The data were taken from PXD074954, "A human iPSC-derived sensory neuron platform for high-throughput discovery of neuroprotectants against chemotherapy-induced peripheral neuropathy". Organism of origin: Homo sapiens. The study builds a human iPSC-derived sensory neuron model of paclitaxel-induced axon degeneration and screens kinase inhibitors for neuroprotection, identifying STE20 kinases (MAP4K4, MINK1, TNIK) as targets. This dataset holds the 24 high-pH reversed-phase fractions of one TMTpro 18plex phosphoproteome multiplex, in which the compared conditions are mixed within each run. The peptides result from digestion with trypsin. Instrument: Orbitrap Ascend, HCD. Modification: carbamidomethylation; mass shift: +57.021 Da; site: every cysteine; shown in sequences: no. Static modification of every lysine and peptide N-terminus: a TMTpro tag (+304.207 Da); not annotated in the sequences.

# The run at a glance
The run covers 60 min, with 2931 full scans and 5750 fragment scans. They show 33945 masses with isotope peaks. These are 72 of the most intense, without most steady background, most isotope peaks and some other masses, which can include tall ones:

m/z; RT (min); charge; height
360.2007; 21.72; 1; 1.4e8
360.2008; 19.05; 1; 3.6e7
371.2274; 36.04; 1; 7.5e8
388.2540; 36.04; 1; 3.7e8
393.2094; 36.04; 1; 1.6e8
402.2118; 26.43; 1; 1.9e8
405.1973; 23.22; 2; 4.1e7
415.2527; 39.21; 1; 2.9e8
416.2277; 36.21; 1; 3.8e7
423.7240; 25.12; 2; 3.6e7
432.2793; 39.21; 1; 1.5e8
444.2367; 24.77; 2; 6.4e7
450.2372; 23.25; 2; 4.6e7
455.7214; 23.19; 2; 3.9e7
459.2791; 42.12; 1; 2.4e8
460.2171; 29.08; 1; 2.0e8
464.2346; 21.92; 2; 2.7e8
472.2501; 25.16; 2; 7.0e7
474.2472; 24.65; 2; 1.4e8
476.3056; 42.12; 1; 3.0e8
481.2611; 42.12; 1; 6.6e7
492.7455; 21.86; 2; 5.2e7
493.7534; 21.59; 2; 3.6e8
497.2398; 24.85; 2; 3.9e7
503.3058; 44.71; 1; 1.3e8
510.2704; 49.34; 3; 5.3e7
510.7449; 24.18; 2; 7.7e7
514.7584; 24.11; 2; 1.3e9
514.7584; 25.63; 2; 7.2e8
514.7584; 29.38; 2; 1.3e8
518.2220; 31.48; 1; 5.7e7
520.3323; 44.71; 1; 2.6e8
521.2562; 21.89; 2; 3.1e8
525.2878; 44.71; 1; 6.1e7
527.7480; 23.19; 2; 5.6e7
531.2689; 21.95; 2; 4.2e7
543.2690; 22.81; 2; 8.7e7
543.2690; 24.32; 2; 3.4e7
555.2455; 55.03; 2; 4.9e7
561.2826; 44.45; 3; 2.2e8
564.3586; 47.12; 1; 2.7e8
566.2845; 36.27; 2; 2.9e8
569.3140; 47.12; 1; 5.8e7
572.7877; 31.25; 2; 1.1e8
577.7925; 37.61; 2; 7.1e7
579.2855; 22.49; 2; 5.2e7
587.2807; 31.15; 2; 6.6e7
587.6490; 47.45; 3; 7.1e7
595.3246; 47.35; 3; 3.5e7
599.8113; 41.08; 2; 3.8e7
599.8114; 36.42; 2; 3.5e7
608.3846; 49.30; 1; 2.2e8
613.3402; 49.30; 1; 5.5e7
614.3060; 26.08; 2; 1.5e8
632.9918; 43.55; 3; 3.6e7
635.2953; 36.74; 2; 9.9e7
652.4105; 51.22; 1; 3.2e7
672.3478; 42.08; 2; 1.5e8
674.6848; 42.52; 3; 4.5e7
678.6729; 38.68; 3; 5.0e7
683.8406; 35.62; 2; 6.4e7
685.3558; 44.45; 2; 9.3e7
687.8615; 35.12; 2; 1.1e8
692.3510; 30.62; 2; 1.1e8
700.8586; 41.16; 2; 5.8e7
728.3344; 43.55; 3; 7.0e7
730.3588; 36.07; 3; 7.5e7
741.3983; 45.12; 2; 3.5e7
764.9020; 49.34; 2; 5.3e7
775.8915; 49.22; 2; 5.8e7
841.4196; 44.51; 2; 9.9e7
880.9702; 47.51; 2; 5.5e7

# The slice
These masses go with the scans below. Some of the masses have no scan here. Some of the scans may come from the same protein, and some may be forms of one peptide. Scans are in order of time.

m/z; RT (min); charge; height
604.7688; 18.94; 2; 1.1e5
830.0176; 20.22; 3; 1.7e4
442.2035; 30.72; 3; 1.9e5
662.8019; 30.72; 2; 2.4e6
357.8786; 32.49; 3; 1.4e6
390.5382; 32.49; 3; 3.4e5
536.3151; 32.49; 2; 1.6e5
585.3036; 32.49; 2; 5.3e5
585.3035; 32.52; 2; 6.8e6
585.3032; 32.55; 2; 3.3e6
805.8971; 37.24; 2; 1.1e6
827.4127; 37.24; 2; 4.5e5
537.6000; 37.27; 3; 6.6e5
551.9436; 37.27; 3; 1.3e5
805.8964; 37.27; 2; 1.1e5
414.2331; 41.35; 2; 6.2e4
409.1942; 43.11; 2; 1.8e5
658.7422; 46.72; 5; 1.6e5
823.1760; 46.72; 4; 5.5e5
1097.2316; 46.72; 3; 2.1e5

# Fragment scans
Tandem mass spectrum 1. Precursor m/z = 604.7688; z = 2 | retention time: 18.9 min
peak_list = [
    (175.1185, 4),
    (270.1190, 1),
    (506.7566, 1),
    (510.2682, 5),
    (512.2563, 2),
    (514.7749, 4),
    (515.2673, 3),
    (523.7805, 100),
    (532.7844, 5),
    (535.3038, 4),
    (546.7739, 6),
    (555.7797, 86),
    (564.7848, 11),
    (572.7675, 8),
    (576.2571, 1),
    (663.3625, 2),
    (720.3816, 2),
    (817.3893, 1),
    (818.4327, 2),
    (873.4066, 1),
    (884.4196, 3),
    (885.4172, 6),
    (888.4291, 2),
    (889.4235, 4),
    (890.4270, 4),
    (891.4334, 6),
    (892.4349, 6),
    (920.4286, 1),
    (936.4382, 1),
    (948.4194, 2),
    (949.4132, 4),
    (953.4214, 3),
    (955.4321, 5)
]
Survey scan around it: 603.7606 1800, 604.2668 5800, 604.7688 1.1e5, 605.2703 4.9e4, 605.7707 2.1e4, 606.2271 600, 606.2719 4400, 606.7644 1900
First choice: TEQGM(ox)S(ph)R [0.99]
Fragment matches: [(175.12, "y1"), (535.30, "b2"), (555.78, "precursor-H3PO4++"), (572.77, "precursor-CH4SO++"), (576.26, "y5-H3PO4"), (663.36, "b3"), (720.38, "b4"), (936.44, "b6-H3PO4")]

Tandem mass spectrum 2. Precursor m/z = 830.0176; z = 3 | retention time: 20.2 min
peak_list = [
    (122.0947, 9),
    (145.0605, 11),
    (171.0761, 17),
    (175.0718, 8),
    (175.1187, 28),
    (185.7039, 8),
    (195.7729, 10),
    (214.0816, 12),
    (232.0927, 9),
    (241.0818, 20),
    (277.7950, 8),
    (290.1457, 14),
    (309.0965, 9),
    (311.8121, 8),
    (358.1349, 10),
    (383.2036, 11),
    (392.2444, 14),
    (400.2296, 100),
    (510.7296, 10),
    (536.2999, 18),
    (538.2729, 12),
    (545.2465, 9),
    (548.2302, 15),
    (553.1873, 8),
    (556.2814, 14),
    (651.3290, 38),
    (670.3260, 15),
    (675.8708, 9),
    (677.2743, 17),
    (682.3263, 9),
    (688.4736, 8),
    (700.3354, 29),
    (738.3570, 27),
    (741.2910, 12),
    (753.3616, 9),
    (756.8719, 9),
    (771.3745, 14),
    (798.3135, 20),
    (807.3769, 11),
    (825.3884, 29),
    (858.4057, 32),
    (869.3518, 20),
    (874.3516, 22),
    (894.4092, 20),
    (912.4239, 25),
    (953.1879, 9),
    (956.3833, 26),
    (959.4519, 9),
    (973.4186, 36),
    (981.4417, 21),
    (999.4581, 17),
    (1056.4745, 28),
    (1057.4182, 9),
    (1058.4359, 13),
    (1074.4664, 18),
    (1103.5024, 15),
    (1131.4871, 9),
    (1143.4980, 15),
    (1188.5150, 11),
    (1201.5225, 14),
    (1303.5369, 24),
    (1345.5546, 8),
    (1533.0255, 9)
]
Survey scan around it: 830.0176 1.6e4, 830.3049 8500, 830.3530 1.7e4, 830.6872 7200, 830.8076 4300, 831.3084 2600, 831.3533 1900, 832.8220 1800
First choice: no reliable match

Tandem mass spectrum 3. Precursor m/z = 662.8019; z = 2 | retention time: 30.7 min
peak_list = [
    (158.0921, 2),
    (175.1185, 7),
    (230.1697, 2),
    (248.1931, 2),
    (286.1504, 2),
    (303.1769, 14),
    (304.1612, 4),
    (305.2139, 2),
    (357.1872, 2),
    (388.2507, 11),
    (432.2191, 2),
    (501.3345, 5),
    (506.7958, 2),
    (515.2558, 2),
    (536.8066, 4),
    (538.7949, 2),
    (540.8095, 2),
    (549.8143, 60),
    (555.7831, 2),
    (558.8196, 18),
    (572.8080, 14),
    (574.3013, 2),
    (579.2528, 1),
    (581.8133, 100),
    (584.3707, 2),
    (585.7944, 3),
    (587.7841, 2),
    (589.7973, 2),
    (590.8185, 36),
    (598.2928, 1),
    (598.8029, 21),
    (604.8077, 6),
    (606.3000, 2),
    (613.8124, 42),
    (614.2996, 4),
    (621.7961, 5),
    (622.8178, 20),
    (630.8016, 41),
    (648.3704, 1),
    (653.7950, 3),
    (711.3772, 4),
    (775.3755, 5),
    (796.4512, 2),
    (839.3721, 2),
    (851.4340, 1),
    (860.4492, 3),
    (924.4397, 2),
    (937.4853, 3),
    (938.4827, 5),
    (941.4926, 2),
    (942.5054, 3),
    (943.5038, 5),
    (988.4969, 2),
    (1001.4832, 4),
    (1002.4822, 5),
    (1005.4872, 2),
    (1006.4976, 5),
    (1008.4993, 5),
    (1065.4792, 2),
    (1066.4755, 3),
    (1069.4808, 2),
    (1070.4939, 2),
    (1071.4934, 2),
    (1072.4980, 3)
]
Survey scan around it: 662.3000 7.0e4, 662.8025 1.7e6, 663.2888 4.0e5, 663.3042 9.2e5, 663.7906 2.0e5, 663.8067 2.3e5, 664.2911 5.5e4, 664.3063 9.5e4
First choice: T(ph)LM(ox)M(ox)EQR [0.99]
Fragment matches: [(158.09, "y1-NH3"), (175.12, "y1"), (286.15, "y2-NH3"), (303.18, "y2"), (305.21, "whole tag"), (432.22, "y3"), (501.33, "b2-H3PO4"), (515.26, "y4-CH4SO"), (579.25, "y4"), (613.81, "precursor-H3PO4++"), (630.80, "precursor-CH4SO++"), (648.37, "b3-H3PO4"), (653.80, "precursor-H2O++"), (775.38, "y6-CH4SO"), (839.37, "y6"), (924.44, "b5-H3PO4")]

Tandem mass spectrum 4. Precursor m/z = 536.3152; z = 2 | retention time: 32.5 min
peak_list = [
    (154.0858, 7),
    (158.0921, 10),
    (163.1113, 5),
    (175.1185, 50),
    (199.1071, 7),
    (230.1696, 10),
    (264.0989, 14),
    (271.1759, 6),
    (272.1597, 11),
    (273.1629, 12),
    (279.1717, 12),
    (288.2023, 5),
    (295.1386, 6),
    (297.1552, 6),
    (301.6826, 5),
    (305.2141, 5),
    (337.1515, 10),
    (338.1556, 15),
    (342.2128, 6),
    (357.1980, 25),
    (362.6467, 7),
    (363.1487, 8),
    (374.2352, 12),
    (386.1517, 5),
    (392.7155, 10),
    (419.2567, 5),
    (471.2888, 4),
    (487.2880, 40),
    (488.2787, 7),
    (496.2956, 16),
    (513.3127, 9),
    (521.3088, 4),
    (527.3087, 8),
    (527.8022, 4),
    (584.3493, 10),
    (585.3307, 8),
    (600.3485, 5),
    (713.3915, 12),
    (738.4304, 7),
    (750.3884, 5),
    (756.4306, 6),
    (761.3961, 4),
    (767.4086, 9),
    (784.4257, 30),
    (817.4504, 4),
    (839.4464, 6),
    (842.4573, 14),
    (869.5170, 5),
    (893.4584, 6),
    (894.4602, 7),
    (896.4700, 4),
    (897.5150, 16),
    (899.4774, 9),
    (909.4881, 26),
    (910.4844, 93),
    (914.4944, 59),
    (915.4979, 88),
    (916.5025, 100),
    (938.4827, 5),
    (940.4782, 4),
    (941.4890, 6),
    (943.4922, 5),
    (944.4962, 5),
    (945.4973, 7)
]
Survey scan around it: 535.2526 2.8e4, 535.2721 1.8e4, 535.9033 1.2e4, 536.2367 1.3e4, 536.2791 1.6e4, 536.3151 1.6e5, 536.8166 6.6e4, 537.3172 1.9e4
First choice: NS(-h2o)PQALR [0.90]
Fragment matches: [(158.09, "y1-NH3"), (175.12, "y1"), (271.18, "y2-NH3"), (288.20, "y2"), (305.21, "whole tag"), (342.21, "y3-NH3"), (419.26, "b1"), (488.28, "b2"), (527.31, "precursor-H2O++"), (527.80, "precursor-NH3++"), (584.35, "y5"), (585.33, "b3"), (713.39, "b4"), (756.43, "a5"), (784.43, "b5"), (869.52, "a6"), (897.52, "b6")]

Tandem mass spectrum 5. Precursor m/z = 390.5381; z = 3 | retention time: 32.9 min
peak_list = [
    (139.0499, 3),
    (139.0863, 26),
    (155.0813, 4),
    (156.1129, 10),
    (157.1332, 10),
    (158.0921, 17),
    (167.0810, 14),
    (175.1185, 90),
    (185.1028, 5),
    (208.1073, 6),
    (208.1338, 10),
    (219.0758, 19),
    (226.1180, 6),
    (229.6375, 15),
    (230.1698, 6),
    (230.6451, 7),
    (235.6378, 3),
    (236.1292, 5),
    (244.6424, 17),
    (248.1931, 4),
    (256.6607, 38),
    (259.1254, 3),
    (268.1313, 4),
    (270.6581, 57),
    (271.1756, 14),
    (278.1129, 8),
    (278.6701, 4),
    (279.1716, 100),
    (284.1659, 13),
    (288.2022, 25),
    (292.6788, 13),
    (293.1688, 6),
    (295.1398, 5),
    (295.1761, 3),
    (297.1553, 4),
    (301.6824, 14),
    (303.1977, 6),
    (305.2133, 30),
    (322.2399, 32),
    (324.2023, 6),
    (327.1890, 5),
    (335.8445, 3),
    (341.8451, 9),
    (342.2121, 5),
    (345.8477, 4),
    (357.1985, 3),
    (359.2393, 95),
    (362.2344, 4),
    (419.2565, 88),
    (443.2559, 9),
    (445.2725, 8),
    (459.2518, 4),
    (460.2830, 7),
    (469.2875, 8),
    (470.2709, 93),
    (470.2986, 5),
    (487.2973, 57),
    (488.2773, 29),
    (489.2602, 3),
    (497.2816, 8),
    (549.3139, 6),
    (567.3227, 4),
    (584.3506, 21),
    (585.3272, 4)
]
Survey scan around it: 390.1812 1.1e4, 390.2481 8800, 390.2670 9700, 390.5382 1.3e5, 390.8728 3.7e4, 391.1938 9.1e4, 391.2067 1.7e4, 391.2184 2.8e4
Relative to scan 4, this peptide measures about 97.98 Da heavier. Shared peaks include that scan's b1, y1, y2 and y5.
First choice: NS(ph)PQALR [0.99]
Fragment matches: [(158.09, "y1-NH3"), (175.12, "y1"), (226.12, "internal-PQ"), (235.64, "y4-NH3++"), (271.18, "y2-NH3"), (284.17, "y5-NH3++"), (288.20, "y2"), (292.68, "y5++"), (297.16, "internal-PQA"), (305.21, "whole tag"), (327.19, "y6-H3PO4++"), (342.21, "y3-NH3"), (359.24, "y3"), (419.26, "b1"), (469.29, "y4-H2O"), (470.27, "y4-NH3"), (487.30, "y4"), (488.28, "b2-H3PO4"), (567.32, "y5-NH3"), (584.35, "y5"), (585.33, "b3-H3PO4")]

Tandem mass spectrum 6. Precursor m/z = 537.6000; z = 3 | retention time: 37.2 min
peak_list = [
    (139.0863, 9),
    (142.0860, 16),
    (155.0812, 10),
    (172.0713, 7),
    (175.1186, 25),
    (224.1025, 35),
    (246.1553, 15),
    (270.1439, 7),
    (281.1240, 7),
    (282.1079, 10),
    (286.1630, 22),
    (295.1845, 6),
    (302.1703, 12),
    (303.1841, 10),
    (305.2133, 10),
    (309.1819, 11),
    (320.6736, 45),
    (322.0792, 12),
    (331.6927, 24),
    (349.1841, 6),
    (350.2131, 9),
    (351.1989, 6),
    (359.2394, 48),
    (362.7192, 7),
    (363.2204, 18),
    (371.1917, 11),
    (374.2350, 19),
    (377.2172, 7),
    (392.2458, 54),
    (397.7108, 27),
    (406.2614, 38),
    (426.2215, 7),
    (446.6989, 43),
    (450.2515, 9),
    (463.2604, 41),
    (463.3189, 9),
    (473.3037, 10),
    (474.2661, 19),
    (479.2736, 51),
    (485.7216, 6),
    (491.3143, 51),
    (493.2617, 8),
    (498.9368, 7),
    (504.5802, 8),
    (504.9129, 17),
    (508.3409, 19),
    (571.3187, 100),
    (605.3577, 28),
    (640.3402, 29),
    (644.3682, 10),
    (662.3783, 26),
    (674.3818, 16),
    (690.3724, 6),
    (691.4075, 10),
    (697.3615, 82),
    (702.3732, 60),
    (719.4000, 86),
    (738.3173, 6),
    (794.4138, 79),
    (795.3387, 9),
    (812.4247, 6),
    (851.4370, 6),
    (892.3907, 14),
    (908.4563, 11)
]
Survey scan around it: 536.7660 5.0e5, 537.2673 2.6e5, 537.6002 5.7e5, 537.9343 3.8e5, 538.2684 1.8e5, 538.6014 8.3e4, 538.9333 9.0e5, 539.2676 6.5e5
First choice: SVNGGPGS(ph)PDLAR [0.99]
Fragment matches: [(155.08, "internal-GP"), (172.07, "internal-NG"), (175.12, "y1"), (246.16, "y2"), (286.16, "y5++"), (305.21, "whole tag"), (320.67, "y6-H3PO4++"), (322.08, "internal-PGS(ph)"), (349.18, "y7-H3PO4++"), (359.24, "y3"), (392.25, "b1"), (397.71, "y8-H3PO4++"), (426.22, "y9-H3PO4++"), (446.70, "y8++"), (463.32, "a2"), (473.30, "b2-H2O"), (474.27, "y4"), (491.31, "b2"), (571.32, "y5"), (605.36, "b3"), (640.34, "y6-H3PO4"), (644.37, "b4-H2O"), (662.38, "b4"), (691.41, "a5"), (697.36, "y7-H3PO4"), (702.37, "b5-NH3"), (719.40, "b5"), (738.32, "y6"), (794.41, "y8-H3PO4"), (795.34, "y7"), (851.44, "y9-H3PO4"), (892.39, "y8"), (908.46, "y10-H3PO4")]

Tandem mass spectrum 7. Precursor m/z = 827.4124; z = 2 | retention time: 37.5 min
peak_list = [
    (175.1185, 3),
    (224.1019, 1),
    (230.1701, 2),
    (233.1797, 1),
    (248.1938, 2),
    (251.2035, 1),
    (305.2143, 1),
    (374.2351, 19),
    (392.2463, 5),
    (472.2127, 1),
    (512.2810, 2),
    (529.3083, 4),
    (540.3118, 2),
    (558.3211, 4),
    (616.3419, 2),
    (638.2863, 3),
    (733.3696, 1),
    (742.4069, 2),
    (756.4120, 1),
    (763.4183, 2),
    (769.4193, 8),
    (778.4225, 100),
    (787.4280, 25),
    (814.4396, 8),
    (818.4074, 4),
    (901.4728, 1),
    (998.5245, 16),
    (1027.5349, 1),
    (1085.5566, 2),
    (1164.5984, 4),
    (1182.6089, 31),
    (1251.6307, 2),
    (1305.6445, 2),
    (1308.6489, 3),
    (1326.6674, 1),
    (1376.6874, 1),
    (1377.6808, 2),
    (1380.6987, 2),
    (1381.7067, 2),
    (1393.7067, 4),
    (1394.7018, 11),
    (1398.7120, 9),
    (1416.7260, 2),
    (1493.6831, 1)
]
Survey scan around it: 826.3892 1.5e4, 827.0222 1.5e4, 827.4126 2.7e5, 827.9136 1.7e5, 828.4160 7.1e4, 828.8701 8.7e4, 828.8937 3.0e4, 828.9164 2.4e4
First choice: S(ph)PSPSPTSPGSLR [0.99]
Fragment matches: [(175.12, "y1"), (305.21, "whole tag"), (472.21, "b1"), (512.28, "y5-NH3"), (529.31, "y5"), (558.32, "b3-H3PO4"), (616.34, "y6"), (638.29, "b3-H2O"), (742.41, "b5-H3PO4"), (778.42, "precursor-H3PO4++"), (814.44, "y8"), (818.41, "precursor-H2O++"), (901.47, "y9"), (998.52, "y10"), (1027.53, "b8-H3PO4"), (1085.56, "y11"), (1164.60, "y12-H2O"), (1182.61, "y12")]

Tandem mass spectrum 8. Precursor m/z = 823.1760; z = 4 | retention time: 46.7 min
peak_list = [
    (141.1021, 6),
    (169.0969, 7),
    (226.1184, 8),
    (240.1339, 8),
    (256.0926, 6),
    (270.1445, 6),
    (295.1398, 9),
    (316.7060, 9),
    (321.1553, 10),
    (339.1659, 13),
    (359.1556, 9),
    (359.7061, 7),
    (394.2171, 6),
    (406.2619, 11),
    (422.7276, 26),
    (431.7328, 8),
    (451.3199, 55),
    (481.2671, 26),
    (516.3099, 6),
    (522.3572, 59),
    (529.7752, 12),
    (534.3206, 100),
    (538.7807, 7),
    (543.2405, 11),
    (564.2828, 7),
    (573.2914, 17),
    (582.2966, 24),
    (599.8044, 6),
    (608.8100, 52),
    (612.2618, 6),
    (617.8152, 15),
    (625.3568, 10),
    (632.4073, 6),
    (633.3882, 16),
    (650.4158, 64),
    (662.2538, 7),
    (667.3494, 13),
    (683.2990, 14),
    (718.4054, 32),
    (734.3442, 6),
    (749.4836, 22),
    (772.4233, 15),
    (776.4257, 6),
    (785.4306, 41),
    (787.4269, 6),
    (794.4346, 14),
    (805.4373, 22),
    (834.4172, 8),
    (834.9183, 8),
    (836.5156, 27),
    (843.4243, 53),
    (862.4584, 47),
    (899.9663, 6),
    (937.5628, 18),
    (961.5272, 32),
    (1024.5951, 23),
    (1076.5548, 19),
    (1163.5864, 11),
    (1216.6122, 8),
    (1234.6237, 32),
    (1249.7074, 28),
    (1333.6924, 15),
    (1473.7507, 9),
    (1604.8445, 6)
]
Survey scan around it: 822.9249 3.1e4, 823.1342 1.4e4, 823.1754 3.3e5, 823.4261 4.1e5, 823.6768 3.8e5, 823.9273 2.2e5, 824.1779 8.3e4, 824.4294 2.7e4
First choice: TQPSSGVDSAVGTLPATS(ph)PQSTSVQAK [0.85]; or TQPSSGVDSAVGTLPAT(ph)SPQSTSVQAK [0.10]
The fragments leave the site open.
Fragment matches, taking the likeliest candidate: [(141.10, "internal-PA-CO"), (169.10, "internal-PA"), (226.12, "internal-QP"), (270.14, "internal-PAT"), (359.16, "internal-SGVD"), (406.26, "b1"), (451.32, "y1"), (516.31, "b2-H2O"), (522.36, "y2"), (534.32, "b2"), (543.24, "internal-PSSGVD"), (625.36, "y9++"), (632.41, "y3-H2O"), (633.39, "y3-NH3"), (650.42, "y3"), (662.25, "internal-PATS(ph)PQ"), (718.41, "b4"), (749.48, "y4"), (787.43, "b5-H2O"), (794.43, "y13-H3PO4++"), (805.44, "b5"), (834.42, "y13-H2O++"), (834.92, "y13-NH3++"), (836.52, "y5"), (843.42, "y13++"), (862.46, "b6"), (899.97, "y14++"), (937.56, "y6"), (961.53, "b7"), (1024.60, "y7"), (1076.55, "b8"), (1163.59, "b9"), (1216.61, "b10-H2O"), (1234.62, "b10"), (1249.71, "y9"), (1333.69, "b11"), (1473.75, "b13-H2O"), (1604.84, "b14")]

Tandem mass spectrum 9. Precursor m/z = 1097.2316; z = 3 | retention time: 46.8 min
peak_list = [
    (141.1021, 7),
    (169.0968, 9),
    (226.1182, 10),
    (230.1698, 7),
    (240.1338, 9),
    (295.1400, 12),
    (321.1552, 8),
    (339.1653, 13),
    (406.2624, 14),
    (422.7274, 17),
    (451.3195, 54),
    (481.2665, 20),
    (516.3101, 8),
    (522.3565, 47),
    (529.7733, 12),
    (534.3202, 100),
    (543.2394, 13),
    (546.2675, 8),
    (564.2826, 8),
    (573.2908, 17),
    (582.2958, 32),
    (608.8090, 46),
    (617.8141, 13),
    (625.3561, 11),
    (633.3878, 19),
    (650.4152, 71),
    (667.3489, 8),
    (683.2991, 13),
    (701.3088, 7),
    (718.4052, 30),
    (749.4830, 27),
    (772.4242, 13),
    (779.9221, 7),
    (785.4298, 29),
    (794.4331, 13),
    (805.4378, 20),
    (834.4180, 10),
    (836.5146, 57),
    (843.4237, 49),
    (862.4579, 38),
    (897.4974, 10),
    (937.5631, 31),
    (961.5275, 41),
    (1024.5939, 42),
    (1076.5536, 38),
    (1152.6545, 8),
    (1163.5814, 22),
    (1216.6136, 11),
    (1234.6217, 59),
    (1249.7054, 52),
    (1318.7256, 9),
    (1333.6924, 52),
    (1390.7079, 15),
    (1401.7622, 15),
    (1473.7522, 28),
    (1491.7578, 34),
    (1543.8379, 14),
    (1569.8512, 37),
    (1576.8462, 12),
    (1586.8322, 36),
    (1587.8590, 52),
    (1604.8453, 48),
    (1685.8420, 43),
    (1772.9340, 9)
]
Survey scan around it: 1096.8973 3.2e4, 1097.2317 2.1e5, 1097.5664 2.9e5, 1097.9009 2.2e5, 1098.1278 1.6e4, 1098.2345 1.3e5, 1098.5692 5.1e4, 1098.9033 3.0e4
The same neutral mass as scan 8, in a different charge state and at about the same time. Shared peaks include that scan's y3, y4, y5, y6, y7, y9, y9++ and y13++.
First choice: TQPSSGVDSAVGTLPATS(ph)PQSTSVQAK [0.95]
Fragment matches: [(141.10, "internal-PA-CO"), (169.10, "internal-PA"), (226.12, "internal-QP"), (406.26, "b1"), (451.32, "y1"), (516.31, "b2-H2O"), (522.36, "y2"), (534.32, "b2"), (543.24, "internal-PSSGVD"), (625.36, "y9++"), (633.39, "y3-NH3"), (650.42, "y3"), (718.41, "b4"), (749.48, "y4"), (794.43, "y13-H3PO4++"), (805.44, "b5"), (834.42, "y13-H2O++"), (836.51, "y5"), (843.42, "y13++"), (862.46, "b6"), (937.56, "y6"), (961.53, "b7"), (1024.59, "y7"), (1076.55, "b8"), (1152.65, "y8"), (1163.58, "b9"), (1216.61, "b10-H2O"), (1234.62, "b10"), (1249.71, "y9"), (1318.73, "y10-H3PO4"), (1333.69, "b11"), (1390.71, "b12"), (1473.75, "b13-H2O"), (1491.76, "b13"), (1576.85, "a14"), (1586.83, "b14-H2O"), (1587.86, "y13-H3PO4"), (1604.85, "b14"), (1685.84, "y13"), (1772.93, "b16")]

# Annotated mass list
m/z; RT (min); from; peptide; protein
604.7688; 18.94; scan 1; TEQGM(ox)S(ph)R; TAOK1
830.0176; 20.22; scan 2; no label; -
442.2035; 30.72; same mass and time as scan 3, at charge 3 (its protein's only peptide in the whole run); T(ph)LM(ox)M(ox)EQR; SLC12A7 (or a close relative) (rests on one peptide)
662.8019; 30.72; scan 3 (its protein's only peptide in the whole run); T(ph)LM(ox)M(ox)EQR; SLC12A7 (or a close relative) (rests on one peptide)
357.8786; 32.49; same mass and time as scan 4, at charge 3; NS(-h2o)PQALR; TAOK1
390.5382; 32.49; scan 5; NS(ph)PQALR; TAOK1
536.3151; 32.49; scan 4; NS(-h2o)PQALR; TAOK1
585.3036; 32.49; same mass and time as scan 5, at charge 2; NS(ph)PQALR; TAOK1
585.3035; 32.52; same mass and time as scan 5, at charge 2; NS(ph)PQALR; TAOK1
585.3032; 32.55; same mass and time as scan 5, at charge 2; NS(ph)PQALR; TAOK1
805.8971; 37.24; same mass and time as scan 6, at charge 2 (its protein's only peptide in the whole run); SVNGGPGS(ph)PDLAR; PCDH7 (rests on one peptide)
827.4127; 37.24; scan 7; S(ph)PSPSPTSPGSLR; DCLK1
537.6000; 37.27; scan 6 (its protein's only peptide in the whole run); SVNGGPGS(ph)PDLAR; PCDH7 (rests on one peptide)
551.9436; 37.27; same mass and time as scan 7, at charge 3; S(ph)PSPSPTSPGSLR; DCLK1
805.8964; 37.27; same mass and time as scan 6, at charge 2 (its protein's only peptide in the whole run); SVNGGPGS(ph)PDLAR; PCDH7 (rests on one peptide)
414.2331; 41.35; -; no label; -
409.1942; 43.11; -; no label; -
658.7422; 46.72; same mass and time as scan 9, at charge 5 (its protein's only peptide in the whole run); TQPSSGVDSAVGTLPATS(ph)PQSTSVQAK; TCOF1 (rests on one peptide)
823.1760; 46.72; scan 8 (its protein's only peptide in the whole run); TQPSSGVDSAVGTLPATS(ph)PQSTSVQAK (site uncertain); TCOF1 (rests on one peptide)
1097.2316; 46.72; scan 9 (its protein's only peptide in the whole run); TQPSSGVDSAVGTLPATS(ph)PQSTSVQAK; TCOF1 (rests on one peptide)

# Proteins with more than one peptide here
- Scans 1, 4 and 5: 2 peptides of Serine/threonine-protein kinase TAO1 (TAOK1, Q7L7X3). These scans cover residues 964-970 and 978-984 of its 1001 residues.